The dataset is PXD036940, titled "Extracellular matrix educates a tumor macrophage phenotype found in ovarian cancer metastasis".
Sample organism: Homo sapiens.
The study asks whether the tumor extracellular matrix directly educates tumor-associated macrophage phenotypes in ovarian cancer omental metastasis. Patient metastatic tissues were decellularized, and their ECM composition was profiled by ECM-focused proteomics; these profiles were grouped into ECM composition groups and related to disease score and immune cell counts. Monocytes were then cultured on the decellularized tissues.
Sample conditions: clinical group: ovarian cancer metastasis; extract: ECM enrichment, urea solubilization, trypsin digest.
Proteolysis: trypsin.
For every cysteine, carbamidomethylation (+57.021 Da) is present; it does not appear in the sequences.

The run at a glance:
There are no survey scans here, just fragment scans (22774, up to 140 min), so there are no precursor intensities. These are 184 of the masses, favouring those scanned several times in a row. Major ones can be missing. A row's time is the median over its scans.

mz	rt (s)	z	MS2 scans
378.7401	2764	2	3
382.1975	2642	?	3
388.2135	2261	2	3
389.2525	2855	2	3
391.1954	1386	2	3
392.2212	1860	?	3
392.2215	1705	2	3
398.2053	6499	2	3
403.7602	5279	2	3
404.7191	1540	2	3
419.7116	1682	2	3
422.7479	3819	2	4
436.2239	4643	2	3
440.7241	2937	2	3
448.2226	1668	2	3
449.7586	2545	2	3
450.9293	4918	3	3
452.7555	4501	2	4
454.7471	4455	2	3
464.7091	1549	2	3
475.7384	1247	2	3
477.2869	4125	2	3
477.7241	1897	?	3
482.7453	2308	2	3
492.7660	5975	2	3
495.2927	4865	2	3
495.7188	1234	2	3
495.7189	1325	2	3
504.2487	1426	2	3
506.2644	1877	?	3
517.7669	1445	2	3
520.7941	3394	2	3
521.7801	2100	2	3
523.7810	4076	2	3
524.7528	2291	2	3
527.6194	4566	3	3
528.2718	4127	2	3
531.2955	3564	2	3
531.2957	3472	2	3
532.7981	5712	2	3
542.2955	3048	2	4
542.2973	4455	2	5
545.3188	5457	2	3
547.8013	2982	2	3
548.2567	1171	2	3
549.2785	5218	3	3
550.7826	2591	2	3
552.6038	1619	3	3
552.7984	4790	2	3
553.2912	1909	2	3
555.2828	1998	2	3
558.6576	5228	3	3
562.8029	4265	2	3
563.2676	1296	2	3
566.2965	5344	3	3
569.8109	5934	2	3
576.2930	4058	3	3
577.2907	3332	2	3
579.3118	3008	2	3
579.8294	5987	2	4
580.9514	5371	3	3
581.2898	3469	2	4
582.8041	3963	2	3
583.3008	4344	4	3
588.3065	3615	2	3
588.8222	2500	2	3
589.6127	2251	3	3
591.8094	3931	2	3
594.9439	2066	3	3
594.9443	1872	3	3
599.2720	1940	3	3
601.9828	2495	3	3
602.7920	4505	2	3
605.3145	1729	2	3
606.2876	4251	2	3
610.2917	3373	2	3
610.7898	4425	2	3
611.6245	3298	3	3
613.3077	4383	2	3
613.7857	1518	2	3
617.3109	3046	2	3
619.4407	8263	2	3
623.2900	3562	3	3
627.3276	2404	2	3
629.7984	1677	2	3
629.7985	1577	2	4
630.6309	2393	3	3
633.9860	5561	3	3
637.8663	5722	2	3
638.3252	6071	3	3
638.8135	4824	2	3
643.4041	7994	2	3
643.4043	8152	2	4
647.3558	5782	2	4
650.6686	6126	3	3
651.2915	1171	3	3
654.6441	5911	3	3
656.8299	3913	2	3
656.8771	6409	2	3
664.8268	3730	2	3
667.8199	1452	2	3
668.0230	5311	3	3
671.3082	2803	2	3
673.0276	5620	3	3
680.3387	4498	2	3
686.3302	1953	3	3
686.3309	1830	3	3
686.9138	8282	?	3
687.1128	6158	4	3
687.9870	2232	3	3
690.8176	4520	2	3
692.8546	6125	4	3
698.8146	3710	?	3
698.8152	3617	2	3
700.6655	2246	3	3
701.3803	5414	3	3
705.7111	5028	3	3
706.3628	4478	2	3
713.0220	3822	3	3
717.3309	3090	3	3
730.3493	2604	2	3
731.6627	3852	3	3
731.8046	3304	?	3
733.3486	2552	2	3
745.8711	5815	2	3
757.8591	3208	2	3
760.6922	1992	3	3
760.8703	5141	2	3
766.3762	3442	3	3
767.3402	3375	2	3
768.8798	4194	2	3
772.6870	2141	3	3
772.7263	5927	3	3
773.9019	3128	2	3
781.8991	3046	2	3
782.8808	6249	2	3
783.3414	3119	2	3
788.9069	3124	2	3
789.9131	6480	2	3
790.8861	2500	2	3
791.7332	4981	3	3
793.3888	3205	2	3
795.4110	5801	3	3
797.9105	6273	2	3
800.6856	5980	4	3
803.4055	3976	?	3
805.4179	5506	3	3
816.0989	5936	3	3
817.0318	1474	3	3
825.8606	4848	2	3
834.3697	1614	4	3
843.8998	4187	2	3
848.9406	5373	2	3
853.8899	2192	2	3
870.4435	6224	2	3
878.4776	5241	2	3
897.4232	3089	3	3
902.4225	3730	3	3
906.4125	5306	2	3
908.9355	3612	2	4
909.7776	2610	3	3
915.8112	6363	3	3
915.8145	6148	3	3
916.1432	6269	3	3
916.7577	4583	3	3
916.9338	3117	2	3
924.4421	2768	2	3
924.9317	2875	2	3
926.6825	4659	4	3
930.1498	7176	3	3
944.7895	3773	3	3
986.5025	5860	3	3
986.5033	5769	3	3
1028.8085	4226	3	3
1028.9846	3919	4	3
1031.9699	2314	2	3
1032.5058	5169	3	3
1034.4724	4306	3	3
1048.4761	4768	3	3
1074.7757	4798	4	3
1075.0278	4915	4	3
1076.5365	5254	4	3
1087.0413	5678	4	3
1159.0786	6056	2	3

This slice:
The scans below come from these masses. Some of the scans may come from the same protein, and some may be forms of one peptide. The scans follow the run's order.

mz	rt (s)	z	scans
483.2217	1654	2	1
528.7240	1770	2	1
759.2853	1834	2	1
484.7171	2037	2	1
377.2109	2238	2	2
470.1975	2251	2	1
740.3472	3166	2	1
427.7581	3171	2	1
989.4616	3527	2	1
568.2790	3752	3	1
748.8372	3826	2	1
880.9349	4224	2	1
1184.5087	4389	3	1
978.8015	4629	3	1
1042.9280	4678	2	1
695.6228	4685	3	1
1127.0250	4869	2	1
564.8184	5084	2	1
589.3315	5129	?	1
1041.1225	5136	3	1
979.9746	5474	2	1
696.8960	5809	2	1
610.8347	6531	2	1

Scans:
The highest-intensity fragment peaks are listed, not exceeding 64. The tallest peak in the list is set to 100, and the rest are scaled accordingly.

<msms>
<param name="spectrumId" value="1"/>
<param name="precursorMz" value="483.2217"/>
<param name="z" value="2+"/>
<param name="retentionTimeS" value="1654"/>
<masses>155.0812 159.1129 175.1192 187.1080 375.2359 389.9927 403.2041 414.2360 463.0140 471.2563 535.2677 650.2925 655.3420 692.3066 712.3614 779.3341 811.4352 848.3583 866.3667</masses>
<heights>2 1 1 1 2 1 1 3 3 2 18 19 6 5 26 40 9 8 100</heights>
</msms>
Putative IDs:
- VSEDCSIR [99%]
Protein: Tenascin-X (TNXB, P22105)
Peak assignments: 175.12 (y1), 375.24 (y3), 535.27 (y4), 650.29 (y5), 779.33 (y6), 866.37 (y7), 187.11 (b2), 848.36 (y7-H2O), 159.11 (a2)

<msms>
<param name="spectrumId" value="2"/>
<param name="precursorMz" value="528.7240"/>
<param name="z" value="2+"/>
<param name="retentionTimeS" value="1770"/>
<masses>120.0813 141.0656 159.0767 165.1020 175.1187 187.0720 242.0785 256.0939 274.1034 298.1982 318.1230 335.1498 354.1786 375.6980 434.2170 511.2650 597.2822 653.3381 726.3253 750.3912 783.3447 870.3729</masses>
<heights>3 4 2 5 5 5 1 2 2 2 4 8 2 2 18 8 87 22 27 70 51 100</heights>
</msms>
Putative IDs:
- ADSGEYVCR [99%]
Protein: Basement membrane-specific heparan sulfate proteoglycan core protein (HSPG2, P98160)
Peak assignments: 175.12 (y1), 335.15 (y2), 434.22 (y3), 597.28 (y4), 726.33 (y5), 783.34 (y6), 870.37 (y7), 187.07 (b2), 274.10 (b3), 318.12 (y2-NH3), 256.09 (b3-H2O), 159.08 (a2)

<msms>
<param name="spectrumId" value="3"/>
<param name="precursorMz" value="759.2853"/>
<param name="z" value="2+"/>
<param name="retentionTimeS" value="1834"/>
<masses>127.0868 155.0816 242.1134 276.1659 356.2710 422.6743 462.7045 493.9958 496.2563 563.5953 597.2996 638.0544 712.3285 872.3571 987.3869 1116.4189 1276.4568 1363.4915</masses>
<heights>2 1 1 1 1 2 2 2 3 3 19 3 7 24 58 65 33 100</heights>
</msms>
Putative IDs:
- GPSCQ[+0.9840]DCDTGYTR [99%]
Protein: Basement membrane-specific heparan sulfate proteoglycan core protein (HSPG2, P98160)
Peak assignments: 276.17 (y2), 496.26 (y4), 597.30 (y5), 712.33 (y6), 872.36 (y7), 987.39 (y8), 1116.42 (y9), 1276.46 (y10), 1363.49 (y11), 155.08 (b2), 242.11 (b3), 127.09 (a2)

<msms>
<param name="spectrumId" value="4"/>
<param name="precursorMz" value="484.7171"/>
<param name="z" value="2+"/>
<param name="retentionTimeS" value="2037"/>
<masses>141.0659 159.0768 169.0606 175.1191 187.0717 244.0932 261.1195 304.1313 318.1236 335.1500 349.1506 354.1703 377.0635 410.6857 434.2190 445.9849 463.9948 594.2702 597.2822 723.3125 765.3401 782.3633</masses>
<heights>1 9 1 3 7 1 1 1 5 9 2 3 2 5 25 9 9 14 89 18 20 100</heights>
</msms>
Putative IDs:
- DAGQYVCR [99%]
Protein: Basement membrane-specific heparan sulfate proteoglycan core protein (HSPG2, P98160)
Peak assignments: 175.12 (y1), 335.15 (y2), 434.22 (y3), 597.28 (y4), 782.36 (y6), 187.07 (b2), 244.09 (b3), 318.12 (y2-NH3), 765.34 (y6-NH3), 169.06 (b2-H2O), 159.08 (a2), 349.15 (int. GQY)

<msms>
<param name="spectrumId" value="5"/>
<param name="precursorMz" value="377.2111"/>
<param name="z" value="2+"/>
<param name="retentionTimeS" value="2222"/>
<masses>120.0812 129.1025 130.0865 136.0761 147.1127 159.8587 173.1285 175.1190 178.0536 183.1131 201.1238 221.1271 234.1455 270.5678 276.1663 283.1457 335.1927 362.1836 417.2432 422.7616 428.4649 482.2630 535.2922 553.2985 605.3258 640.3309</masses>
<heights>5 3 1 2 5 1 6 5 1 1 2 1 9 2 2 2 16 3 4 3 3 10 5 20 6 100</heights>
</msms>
Putative IDs:
- LSAFTSK [99%]
Protein: Thy-1 membrane glycoprotein (THY1, P04216)
Peak assignments: 147.11 (y1), 234.15 (y2), 335.19 (y3), 482.26 (y4), 553.30 (y5), 640.33 (y6), 201.12 (b2), 129.10 (y1-H2O), 130.09 (y1-NH3), 535.29 (y5-H2O), 183.11 (b2-H2O), 173.13 (a2), 120.08 (immonium F)

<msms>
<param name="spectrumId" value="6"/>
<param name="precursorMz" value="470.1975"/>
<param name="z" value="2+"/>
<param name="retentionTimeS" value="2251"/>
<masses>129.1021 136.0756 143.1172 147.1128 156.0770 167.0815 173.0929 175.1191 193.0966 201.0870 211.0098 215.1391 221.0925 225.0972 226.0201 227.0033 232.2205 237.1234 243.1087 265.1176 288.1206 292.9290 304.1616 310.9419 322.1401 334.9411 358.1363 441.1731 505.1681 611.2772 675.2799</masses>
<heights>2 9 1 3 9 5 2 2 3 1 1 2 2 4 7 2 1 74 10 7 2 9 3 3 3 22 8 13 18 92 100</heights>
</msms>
Putative IDs:
- TYGLM[+15.9949]DSH [99%]
Protein: Basement membrane-specific heparan sulfate proteoglycan core protein (HSPG2, P98160)
Peak assignments: 156.08 (y1), 243.11 (y2), 358.14 (y3), 505.17 (y4), 675.28 (y6), 265.12 (b2), 322.14 (b3), 225.10 (y2-H2O), 441.17 (y4-CH4SO), 611.28 (y6-CH4SO), 237.12 (a2), 193.10 (int. YG-CO), 221.09 (int. YG), 136.08 (immonium Y)

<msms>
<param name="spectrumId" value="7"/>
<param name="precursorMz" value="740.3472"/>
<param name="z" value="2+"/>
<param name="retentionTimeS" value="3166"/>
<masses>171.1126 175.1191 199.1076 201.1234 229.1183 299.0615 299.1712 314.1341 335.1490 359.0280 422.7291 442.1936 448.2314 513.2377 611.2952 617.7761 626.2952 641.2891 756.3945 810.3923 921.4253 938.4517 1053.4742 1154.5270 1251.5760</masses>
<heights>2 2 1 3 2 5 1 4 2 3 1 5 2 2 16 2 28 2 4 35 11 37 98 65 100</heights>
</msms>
Putative IDs:
- VEPTDQAQYLCR [99%]
Protein: Basement membrane-specific heparan sulfate proteoglycan core protein (HSPG2, P98160)
Peak assignments: 175.12 (y1), 335.15 (y2), 448.23 (y3), 611.30 (y4), 810.39 (y6), 938.45 (y7), 1053.47 (y8), 1154.53 (y9), 1251.58 (y10), 626.30 (y10^2), 229.12 (b2), 921.43 (y7-NH3), 617.78 (y10-NH3^2), 201.12 (a2), 171.11 (int. PT-CO), 199.11 (int. PT), 314.13 (int. PTD), 442.19 (int. PTDQ), 641.29 (int. PTDQAQ)

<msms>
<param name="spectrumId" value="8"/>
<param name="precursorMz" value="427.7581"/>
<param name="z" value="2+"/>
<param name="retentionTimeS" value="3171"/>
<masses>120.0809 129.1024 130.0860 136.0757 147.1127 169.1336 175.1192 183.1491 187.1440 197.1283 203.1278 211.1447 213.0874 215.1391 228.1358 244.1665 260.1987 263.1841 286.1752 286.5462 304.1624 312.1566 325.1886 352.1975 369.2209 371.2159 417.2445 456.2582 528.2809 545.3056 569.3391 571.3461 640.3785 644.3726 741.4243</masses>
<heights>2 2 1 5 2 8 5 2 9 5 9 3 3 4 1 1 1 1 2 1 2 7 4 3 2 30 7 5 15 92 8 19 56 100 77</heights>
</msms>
Putative IDs:
- LPVQLQ[+0.9840]R [85%]
- IPVQLQ[+0.9840]R [15%]
The I/L forms fit the peaks equally well.
Protein: Stomatin (STOM, P27105) (or a close relative)
Peak assignments for the leading candidate: 175.12 (y1), 304.16 (y2), 417.24 (y3), 545.31 (y4), 644.37 (y5), 741.42 (y6), 371.22 (y6^2), 211.14 (b2), 528.28 (y4-NH3), 183.15 (a2), 169.13 (int. PV-CO), 197.13 (int. PV), 228.14 (int. VQ), 325.19 (int. PVQ)

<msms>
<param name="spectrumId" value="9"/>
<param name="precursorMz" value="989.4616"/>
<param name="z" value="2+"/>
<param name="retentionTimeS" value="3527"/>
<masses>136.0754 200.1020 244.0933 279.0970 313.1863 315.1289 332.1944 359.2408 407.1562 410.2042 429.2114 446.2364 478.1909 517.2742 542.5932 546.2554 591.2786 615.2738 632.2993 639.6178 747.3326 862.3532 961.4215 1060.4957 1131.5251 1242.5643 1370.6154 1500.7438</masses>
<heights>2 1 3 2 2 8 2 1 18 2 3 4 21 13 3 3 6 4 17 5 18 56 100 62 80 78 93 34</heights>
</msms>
Putative IDs:
- YDQALQQAVVDDDANNAK [99%]
Protein: CD81 antigen (CD81, P60033)
Peak assignments: 332.19 (y3), 446.24 (y4), 517.27 (y5), 632.30 (y6), 747.33 (y7), 862.35 (y8), 961.42 (y9), 1060.50 (y10), 1131.53 (y11), 1500.74 (y14), 279.10 (b2), 407.16 (b3), 478.19 (b4), 591.28 (b5), 429.21 (y4-NH3), 615.27 (y6-NH3), 1242.56 (y12-NH3), 1370.62 (y13-NH3), 200.10 (int. QA), 244.09 (int. DQ), 313.19 (int. QAL), 315.13 (int. DQA), 136.08 (immonium Y)

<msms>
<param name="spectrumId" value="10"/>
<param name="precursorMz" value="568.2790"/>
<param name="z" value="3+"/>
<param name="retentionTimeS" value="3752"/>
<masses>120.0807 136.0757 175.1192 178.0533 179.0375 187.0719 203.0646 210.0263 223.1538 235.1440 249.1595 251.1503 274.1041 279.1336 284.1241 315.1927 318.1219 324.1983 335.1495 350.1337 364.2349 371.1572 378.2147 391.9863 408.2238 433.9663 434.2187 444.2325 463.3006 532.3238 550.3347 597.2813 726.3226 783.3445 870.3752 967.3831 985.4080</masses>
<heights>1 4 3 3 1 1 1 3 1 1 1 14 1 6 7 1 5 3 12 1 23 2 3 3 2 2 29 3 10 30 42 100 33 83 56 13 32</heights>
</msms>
Relative to scan 2, this peptide measures about 646.38 Da heavier. The peaks in common include that scan's y1, y2, y3, y4, y5, y6 and y7.
Putative IDs:
- LHLVSPADSGEYVCR [99%]
Protein: Basement membrane-specific heparan sulfate proteoglycan core protein (HSPG2, P98160)
Peak assignments: 175.12 (y1), 335.15 (y2), 434.22 (y3), 597.28 (y4), 726.32 (y5), 783.34 (y6), 870.38 (y7), 985.41 (y8), 251.15 (b2), 364.23 (b3), 463.30 (b4), 550.33 (b5), 324.20 (b6^2), 318.12 (y2-NH3), 532.32 (b5-H2O), 315.19 (b6-H2O^2), 408.22 (b8-H2O^2), 223.15 (a2), 187.07 (int. AD), 203.06 (int. DS), 274.10 (int. ADS), 284.12 (int. PAD), 350.13 (int. GEY), 371.16 (int. SPAD), 136.08 (immonium Y)

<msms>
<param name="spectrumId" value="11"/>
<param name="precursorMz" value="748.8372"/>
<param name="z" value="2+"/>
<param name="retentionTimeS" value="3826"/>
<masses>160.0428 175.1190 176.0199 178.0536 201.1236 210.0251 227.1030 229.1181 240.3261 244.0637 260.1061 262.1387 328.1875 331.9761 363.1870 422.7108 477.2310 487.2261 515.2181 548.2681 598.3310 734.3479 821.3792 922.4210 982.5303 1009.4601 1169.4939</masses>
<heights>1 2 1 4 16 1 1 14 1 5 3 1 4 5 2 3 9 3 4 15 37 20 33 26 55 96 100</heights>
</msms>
Putative IDs:
- DIVCSTSWANTDK [99%]
Protein: Collagen alpha-1(XIV) chain (COL14A1, Q05707)
Peak assignments: 262.14 (y2), 363.19 (y3), 477.23 (y4), 548.27 (y5), 734.35 (y6), 821.38 (y7), 922.42 (y8), 1009.46 (y9), 1169.49 (y10), 229.12 (b2), 328.19 (b3), 201.12 (a2), 260.11 (int. VC)

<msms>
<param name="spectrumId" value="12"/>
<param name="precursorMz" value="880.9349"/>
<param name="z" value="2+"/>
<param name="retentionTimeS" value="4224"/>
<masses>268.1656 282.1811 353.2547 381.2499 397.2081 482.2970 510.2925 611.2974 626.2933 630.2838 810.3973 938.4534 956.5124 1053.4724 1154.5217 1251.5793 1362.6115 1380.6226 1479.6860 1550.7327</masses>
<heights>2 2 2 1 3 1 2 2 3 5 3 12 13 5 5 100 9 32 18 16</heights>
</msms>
Against scan 7, the neutral mass is about 281.18 Da heavier. Recurring here: that scan's y4, y6, y7, y8, y9, y10 and y10^2. Shifted by that mass: scan 7's b2 to 510.29 (b5 here).
Putative IDs:
- LPAVEPTDQAQYLCR [99%]
Protein: Basement membrane-specific heparan sulfate proteoglycan core protein (HSPG2, P98160)
Peak assignments: 611.30 (y4), 810.40 (y6), 938.45 (y7), 1053.47 (y8), 1154.52 (y9), 1251.58 (y10), 626.29 (y10^2), 1380.62 (y11), 1479.69 (y12), 1550.73 (y13), 282.18 (b3), 381.25 (b4), 510.29 (b5), 1362.61 (y11-H2O), 353.25 (a4), 482.30 (a5), 268.17 (int. PAV), 397.21 (int. PAVE)

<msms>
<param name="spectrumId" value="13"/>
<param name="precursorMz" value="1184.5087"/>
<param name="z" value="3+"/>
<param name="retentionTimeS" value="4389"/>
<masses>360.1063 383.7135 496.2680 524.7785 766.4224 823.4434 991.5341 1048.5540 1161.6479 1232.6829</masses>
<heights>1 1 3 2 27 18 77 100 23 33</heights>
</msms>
Putative IDs:
- DDESCPDLPHSCSCSETNEVALGPAGPP[+15.9949]GGPGLR [20%]
- DDESCPDLPHSCSCSETNEVALGPAGPPGGP[+15.9949]GLR [20%]
- something else [60%]
Too few site-determining ions to place the modification firmly.
Protein: Collagen alpha-1(XIV) chain (COL14A1, Q05707), if the peptide is right
Peak assignments for the leading candidate: 766.42 (y8), 383.71 (y8^2), 823.44 (y9), 991.53 (y11), 496.27 (y11^2), 1048.55 (y12), 524.78 (y12^2), 1161.65 (y13), 1232.68 (y14), 360.11 (b3)

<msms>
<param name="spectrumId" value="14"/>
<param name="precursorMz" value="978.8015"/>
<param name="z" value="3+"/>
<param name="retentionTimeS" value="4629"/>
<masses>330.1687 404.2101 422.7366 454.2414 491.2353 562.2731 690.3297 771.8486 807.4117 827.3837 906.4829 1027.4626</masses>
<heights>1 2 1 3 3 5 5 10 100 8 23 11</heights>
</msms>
Putative IDs:
- IESSSSHVAEGETLDLNCVVPGQAHAQV [90%]
Protein: Basement membrane-specific heparan sulfate proteoglycan core protein (HSPG2, P98160)
Peak assignments: 454.24 (y4), 807.41 (y8), 404.21 (y8^2), 906.48 (y9), 330.17 (b3), 827.38 (b8), 1027.46 (b10), 771.85 (b15^2), 491.24 (int. PGQAH), 562.27 (int. PGQAHA)

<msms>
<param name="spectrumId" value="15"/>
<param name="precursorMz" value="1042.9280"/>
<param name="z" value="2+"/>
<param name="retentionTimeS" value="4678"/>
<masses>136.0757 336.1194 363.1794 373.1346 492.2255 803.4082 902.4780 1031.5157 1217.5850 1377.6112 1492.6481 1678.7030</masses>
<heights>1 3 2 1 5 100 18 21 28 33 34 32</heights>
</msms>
Putative IDs:
- DGYAGEDCGEEVPTIEGMR [99%]
Protein: Tenascin-X (TNXB, P22105)
Peak assignments: 363.18 (y3), 492.23 (y4), 803.41 (y7), 902.48 (y8), 1031.52 (y9), 1217.59 (y11), 1377.61 (y12), 1492.65 (y13), 1678.70 (y15), 336.12 (b3), 373.13 (int. AGED), 136.08 (immonium Y)

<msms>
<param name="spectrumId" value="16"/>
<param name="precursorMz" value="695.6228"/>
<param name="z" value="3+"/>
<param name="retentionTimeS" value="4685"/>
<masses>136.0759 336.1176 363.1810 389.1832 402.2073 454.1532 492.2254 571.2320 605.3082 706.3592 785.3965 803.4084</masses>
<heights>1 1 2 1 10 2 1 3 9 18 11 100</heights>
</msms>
Same neutral mass as scan 15, at another charge and at about the same time. The peaks in common include that scan's b3, y3, y4 and y7.
Putative IDs:
- DGYAGEDCGEEVPTIEGMR [90%]
Protein: Tenascin-X (TNXB, P22105)
Peak assignments: 363.18 (y3), 492.23 (y4), 605.31 (y5), 706.36 (y6), 803.41 (y7), 402.21 (y7^2), 336.12 (b3), 785.40 (y7-H2O), 136.08 (immonium Y)

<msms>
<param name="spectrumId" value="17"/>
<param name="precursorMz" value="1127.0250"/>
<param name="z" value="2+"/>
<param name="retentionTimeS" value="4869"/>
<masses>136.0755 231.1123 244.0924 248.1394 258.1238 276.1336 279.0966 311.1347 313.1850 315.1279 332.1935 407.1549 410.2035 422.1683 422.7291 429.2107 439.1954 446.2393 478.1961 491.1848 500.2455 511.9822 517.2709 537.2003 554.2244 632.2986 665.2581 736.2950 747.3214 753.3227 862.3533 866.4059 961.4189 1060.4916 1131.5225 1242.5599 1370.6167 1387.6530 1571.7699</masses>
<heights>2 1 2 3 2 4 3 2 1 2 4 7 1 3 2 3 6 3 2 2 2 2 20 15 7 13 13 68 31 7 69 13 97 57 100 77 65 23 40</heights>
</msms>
Relative to scan 9, the neutral mass is about 275.13 Da heavier. Recurring here: scan 9's y4, y5, y6, y7, y8, y9, y10 and y11. Shifted by that mass: scan 9's b2 to 554.22 (b4 here), b4 to 753.32 (b6 here), b5 to 866.41 (b7 here).
Putative IDs:
- QFYDQALQQAVVDDDANNAK [99%]
Protein: CD81 antigen (CD81, P60033)
Peak assignments: 332.19 (y3), 446.24 (y4), 517.27 (y5), 632.30 (y6), 747.32 (y7), 862.35 (y8), 961.42 (y9), 1060.49 (y10), 1131.52 (y11), 1387.65 (y13), 1571.77 (y15), 276.13 (b2), 439.20 (b3), 554.22 (b4), 753.32 (b6), 866.41 (b7), 429.21 (y4-NH3), 500.25 (y5-NH3), 1242.56 (y12-NH3), 1370.62 (y13-NH3), 258.12 (b2-H2O), 422.17 (b3-NH3), 537.20 (b4-NH3), 665.26 (b5-NH3), 736.30 (b6-NH3), 248.14 (a2), 244.09 (int. DQ), 279.10 (int. YD), 313.19 (int. QAL), 315.13 (int. DQA), 407.15 (int. YDQ), 478.20 (int. YDQA), 136.08 (immonium Y)

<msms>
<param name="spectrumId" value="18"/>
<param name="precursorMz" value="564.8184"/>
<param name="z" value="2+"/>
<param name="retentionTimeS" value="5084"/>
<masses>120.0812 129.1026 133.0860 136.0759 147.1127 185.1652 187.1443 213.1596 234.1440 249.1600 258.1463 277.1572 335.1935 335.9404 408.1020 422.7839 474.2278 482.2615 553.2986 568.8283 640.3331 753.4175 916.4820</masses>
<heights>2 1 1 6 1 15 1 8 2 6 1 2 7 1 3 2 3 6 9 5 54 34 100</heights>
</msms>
Against scan 5, this peptide measures about 375.21 Da heavier. The peaks in common include that scan's y1, y2, y3, y4, y5 and y6.
Putative IDs:
- VLYLSAFTSK [99%]
Protein: Thy-1 membrane glycoprotein (THY1, P04216)
Peak assignments: 147.11 (y1), 234.14 (y2), 335.19 (y3), 482.26 (y4), 553.30 (y5), 277.16 (y5^2), 640.33 (y6), 753.42 (y7), 916.48 (y8), 213.16 (b2), 129.10 (y1-H2O), 185.17 (a2), 120.08 (immonium F), 136.08 (immonium Y)

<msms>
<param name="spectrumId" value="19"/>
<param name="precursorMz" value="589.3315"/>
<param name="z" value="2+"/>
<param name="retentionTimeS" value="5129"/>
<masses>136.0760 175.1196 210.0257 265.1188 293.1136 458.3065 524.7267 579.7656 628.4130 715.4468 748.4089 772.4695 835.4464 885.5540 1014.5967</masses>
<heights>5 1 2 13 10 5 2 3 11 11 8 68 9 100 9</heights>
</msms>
Putative IDs:
- YELGSGLAVLR [99%]
Protein: Basement membrane-specific heparan sulfate proteoglycan core protein (HSPG2, P98160)
Peak assignments: 175.12 (y1), 458.31 (y4), 628.41 (y6), 715.45 (y7), 772.47 (y8), 885.55 (y9), 1014.60 (y10), 293.11 (b2), 265.12 (a2), 136.08 (immonium Y)

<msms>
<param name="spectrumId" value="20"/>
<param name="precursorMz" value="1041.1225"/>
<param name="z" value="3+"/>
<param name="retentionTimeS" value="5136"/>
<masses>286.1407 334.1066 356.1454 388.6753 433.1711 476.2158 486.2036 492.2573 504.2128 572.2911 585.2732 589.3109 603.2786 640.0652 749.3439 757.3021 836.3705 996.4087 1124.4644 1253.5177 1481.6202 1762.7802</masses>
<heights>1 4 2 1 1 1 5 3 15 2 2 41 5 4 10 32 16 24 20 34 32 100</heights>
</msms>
Putative IDs:
- SMDVAVPEETGQDPALEVEQCSCPPGYR [90%]
Protein: Basement membrane-specific heparan sulfate proteoglycan core protein (HSPG2, P98160)
Peak assignments: 492.26 (y4), 589.31 (y5), 749.34 (y6), 836.37 (y7), 996.41 (y8), 1124.46 (y9), 1253.52 (y10), 1481.62 (y12), 1762.78 (y15), 334.11 (b3), 433.17 (b4), 504.21 (b5), 603.28 (b6), 572.29 (y5-NH3), 486.20 (b5-H2O), 585.27 (b6-H2O), 476.22 (a5), 286.14 (int. DVA), 356.15 (int. PEE)

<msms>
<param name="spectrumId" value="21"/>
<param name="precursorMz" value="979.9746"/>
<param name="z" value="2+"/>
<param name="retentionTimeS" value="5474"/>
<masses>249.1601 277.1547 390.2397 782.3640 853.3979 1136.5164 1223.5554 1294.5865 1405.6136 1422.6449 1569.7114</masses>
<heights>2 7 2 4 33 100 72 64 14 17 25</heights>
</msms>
Putative IDs:
- LYIFQASPADAGQYVCR [99%]
Protein: Basement membrane-specific heparan sulfate proteoglycan core protein (HSPG2, P98160)
Peak assignments: 782.36 (y6), 853.40 (y7), 1136.52 (y10), 1223.56 (y11), 1294.59 (y12), 1422.64 (y13), 1569.71 (y14), 277.15 (b2), 390.24 (b3), 1405.61 (y13-NH3), 249.16 (a2)

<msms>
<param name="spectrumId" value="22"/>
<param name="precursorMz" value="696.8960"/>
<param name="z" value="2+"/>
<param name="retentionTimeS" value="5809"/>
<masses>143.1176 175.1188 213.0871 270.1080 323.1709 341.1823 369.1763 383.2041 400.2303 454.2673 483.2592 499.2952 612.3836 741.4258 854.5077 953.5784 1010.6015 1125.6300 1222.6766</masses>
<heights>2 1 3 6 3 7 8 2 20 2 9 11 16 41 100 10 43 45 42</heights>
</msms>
Putative IDs:
- GIPDGVLELVPQR [99%]
Protein: Basement membrane-specific heparan sulfate proteoglycan core protein (HSPG2, P98160)
Peak assignments: 175.12 (y1), 400.23 (y3), 499.30 (y4), 612.38 (y5), 741.43 (y6), 854.51 (y7), 953.58 (y8), 1010.60 (y9), 1125.63 (y10), 1222.68 (y11), 383.20 (y3-NH3), 143.12 (a2), 213.09 (int. PD), 270.11 (int. PDG), 369.18 (int. PDGV)

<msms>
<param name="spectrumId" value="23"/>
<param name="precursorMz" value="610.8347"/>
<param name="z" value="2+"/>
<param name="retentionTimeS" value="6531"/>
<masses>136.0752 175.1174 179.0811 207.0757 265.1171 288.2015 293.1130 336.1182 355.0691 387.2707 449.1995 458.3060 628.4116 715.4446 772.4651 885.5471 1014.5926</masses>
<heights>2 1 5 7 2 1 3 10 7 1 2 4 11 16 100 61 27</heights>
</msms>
Relative to scan 19, the neutral mass is about 43.01 Da heavier. Recurring here: scan 19's y1, y4, y6, y7, y8, y9 and y10. Shifted by that mass: that scan's b2 to 336.12.
Putative IDs:
- [+43.0058]-YELGSGLAVLR [85%]
- something else [15%]
Protein: Basement membrane-specific heparan sulfate proteoglycan core protein (HSPG2, P98160)
Peak assignments: 175.12 (y1), 288.20 (y2), 387.27 (y3), 458.31 (y4), 628.41 (y6), 715.44 (y7), 772.47 (y8), 885.55 (y9), 1014.59 (y10), 207.08 (b1), 336.12 (b2), 449.20 (b3), 179.08 (a1), 136.08 (immonium Y)

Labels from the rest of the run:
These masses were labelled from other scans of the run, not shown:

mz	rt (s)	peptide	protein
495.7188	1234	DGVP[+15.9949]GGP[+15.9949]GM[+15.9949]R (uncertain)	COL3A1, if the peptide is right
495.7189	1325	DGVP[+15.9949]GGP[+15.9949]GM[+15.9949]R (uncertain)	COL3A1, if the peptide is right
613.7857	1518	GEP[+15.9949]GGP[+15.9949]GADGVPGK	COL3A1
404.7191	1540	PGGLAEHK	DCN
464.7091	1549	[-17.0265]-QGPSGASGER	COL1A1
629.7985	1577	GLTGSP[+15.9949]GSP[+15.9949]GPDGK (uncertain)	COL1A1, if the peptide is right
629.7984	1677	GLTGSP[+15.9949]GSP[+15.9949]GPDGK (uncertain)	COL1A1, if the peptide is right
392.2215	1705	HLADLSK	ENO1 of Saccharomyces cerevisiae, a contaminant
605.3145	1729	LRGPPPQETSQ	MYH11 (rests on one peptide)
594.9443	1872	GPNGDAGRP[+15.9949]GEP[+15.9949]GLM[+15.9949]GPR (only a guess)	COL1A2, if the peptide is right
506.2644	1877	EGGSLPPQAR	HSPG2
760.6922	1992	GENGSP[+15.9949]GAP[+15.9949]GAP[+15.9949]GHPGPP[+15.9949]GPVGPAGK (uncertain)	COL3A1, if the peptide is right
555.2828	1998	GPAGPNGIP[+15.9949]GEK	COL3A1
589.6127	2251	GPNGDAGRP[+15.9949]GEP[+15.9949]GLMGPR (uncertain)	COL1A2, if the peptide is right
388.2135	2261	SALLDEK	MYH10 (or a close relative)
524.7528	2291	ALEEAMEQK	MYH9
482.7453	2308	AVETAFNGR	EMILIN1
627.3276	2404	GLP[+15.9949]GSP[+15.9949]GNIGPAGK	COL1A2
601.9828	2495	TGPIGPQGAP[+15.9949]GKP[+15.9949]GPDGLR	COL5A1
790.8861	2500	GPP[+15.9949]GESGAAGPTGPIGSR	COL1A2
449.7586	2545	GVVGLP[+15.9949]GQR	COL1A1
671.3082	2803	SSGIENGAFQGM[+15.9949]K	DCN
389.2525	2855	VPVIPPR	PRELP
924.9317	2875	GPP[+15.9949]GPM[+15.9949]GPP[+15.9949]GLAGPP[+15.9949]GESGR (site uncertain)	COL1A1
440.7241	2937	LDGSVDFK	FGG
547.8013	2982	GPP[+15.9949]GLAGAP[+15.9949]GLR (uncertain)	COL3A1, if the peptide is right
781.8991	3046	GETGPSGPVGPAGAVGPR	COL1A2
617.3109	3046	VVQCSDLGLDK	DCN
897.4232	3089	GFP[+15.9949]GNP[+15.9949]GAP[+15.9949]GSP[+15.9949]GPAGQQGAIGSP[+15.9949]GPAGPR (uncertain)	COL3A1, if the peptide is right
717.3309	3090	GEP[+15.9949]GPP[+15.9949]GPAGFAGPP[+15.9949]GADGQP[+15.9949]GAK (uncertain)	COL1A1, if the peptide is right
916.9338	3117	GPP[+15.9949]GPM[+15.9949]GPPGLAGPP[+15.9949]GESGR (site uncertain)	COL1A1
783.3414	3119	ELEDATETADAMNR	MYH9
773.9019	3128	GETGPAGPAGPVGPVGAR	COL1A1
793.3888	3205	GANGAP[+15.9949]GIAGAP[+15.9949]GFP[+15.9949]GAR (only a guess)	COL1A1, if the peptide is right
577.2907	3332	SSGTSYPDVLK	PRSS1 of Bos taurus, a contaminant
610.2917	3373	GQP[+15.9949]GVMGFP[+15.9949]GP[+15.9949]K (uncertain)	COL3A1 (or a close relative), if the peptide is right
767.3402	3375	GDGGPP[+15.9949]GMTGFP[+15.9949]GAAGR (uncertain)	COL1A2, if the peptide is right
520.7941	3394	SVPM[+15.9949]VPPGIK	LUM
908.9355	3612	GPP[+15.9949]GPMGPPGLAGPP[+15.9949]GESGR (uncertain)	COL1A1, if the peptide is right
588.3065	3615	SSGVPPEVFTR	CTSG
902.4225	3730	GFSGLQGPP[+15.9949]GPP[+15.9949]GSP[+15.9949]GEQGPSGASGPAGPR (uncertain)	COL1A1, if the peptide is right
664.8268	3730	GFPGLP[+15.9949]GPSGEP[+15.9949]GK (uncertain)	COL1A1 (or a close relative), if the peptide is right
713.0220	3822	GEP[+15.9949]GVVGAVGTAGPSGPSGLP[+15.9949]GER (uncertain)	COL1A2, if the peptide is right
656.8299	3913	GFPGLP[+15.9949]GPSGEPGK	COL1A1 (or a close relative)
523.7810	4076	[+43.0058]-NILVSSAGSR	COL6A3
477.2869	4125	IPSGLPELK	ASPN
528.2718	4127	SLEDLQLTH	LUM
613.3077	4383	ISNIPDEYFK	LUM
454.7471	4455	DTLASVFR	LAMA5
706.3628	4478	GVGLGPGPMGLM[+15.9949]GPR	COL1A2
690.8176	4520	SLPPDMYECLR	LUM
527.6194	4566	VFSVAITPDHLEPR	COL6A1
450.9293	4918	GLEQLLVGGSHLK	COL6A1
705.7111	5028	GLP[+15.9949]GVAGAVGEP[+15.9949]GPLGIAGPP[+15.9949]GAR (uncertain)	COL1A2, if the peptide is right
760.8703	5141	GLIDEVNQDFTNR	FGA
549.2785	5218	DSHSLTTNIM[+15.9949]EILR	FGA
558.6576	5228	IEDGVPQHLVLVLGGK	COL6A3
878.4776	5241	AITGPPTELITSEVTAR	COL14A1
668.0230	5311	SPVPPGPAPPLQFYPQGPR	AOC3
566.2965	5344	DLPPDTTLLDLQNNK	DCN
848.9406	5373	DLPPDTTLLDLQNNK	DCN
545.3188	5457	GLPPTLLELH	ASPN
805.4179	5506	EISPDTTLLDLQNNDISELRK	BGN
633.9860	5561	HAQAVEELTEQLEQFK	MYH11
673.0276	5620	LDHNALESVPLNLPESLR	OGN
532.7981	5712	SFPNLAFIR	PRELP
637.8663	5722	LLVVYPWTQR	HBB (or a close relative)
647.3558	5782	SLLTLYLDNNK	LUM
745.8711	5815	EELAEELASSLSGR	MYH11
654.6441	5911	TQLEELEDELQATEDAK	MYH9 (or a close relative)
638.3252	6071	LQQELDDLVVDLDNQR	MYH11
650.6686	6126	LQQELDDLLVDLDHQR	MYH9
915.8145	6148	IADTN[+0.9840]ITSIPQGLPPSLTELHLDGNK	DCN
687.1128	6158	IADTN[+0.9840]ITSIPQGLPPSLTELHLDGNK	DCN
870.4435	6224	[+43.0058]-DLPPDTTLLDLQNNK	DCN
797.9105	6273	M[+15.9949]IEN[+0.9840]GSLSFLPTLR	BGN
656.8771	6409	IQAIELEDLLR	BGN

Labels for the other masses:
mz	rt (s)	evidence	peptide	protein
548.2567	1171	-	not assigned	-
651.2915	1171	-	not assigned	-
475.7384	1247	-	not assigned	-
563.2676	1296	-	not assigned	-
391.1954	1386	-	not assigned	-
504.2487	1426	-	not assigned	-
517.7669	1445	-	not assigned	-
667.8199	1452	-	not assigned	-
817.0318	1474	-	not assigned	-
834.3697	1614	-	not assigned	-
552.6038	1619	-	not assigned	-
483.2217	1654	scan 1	VSEDCSIR	TNXB
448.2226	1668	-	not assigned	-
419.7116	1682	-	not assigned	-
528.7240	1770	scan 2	ADSGEYVCR	HSPG2
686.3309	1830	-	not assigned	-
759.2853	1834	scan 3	GPSCQ[+0.9840]DCDTGYTR	HSPG2
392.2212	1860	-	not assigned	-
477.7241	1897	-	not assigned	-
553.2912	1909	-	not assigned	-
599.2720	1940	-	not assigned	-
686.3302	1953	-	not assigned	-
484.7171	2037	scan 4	DAGQYVCR	HSPG2
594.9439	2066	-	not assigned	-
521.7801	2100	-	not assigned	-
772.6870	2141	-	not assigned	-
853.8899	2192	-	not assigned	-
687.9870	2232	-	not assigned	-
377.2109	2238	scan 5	LSAFTSK	THY1
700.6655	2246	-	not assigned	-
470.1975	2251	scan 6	TYGLM[+15.9949]DSH	HSPG2
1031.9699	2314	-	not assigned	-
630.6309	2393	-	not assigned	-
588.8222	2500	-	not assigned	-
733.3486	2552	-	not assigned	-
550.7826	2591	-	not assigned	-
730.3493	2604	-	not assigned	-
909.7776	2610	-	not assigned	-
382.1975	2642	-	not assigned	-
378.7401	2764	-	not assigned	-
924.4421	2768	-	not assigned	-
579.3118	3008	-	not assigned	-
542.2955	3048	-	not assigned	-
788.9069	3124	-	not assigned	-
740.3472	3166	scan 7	VEPTDQAQYLCR	HSPG2
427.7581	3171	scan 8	LPVQLQ[+0.9840]R	STOM (or a close relative)
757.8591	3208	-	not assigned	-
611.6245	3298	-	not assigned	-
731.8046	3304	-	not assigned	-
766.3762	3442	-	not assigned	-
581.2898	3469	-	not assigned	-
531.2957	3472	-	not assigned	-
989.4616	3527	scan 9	YDQALQQAVVDDDANNAK	CD81
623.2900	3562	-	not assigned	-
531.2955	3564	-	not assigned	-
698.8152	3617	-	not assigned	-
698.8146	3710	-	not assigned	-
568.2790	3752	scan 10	LHLVSPADSGEYVCR	HSPG2
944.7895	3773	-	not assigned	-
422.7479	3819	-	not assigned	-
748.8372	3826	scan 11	DIVCSTSWANTDK	COL14A1
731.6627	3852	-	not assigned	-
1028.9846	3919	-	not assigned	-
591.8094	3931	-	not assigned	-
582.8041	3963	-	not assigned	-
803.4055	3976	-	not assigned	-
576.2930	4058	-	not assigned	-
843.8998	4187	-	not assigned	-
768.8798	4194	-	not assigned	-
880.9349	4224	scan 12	LPAVEPTDQAQYLCR	HSPG2
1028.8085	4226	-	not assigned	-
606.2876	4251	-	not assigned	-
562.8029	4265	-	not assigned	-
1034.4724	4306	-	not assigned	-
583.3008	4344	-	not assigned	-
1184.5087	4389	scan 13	DDESCPDLPHSCSCSETNEVALGPAGPP[+15.9949]GGPGLR (only a guess)	COL14A1, if the peptide is right
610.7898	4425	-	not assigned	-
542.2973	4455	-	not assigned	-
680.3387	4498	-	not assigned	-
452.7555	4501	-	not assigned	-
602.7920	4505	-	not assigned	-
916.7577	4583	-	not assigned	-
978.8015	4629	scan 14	IESSSSHVAEGETLDLNCVVPGQAHAQV	HSPG2
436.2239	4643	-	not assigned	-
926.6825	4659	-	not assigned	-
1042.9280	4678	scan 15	DGYAGEDCGEEVPTIEGMR	TNXB
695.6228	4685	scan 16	DGYAGEDCGEEVPTIEGMR	TNXB
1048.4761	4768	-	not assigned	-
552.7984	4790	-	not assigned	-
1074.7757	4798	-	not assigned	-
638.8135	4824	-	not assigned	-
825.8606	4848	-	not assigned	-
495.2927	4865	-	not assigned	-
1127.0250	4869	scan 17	QFYDQALQQAVVDDDANNAK	CD81
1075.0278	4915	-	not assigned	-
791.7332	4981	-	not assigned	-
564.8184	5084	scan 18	VLYLSAFTSK	THY1
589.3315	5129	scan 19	YELGSGLAVLR	HSPG2
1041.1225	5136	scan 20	SMDVAVPEETGQDPALEVEQCSCPPGYR	HSPG2
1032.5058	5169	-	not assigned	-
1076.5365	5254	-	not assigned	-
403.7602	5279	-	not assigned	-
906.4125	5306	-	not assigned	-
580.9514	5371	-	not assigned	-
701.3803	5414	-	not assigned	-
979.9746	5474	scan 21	LYIFQASPADAGQYVCR	HSPG2
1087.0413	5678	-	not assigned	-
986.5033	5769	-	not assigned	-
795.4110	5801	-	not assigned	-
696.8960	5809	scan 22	GIPDGVLELVPQR	HSPG2
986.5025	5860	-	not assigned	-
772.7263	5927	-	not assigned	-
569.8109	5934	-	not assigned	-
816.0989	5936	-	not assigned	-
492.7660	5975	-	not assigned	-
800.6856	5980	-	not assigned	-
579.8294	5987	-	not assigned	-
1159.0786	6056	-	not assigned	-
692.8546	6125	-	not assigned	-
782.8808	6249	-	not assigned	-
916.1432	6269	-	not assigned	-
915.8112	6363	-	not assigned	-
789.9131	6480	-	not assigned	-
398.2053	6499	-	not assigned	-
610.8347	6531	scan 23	[+43.0058]-YELGSGLAVLR	HSPG2
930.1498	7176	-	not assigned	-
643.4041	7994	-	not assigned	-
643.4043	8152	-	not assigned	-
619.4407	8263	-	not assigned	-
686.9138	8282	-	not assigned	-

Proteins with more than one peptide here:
- Scans 1, 15 and 16: 2 peptides of Tenascin-X (TNXB, P22105). These scans cover residues 612-619 and 738-756 of its 4244 residues.
- Scans 2, 3, 4, 6, 7, 10, 12, 14, 19, 20, 21, 22 and 23: 12 peptides of Basement membrane-specific heparan sulfate proteoglycan core protein (HSPG2, P98160). These scans cover residues 490-502, 1106-1146, 1920-1934, 2110-2118, 2296-2312, 2731-2758, 2978-2992, 3160-3167 and 3993-4003 of its 4391 residues.
- Scans 5 and 18: 2 peptides of Thy-1 membrane glycoprotein (THY1, P04216). These scans cover residues 88-97 of its 161 residues.
- Scans 9 and 17: 2 peptides of CD81 antigen (CD81, P60033). These scans cover residues 125-144 of its 236 residues.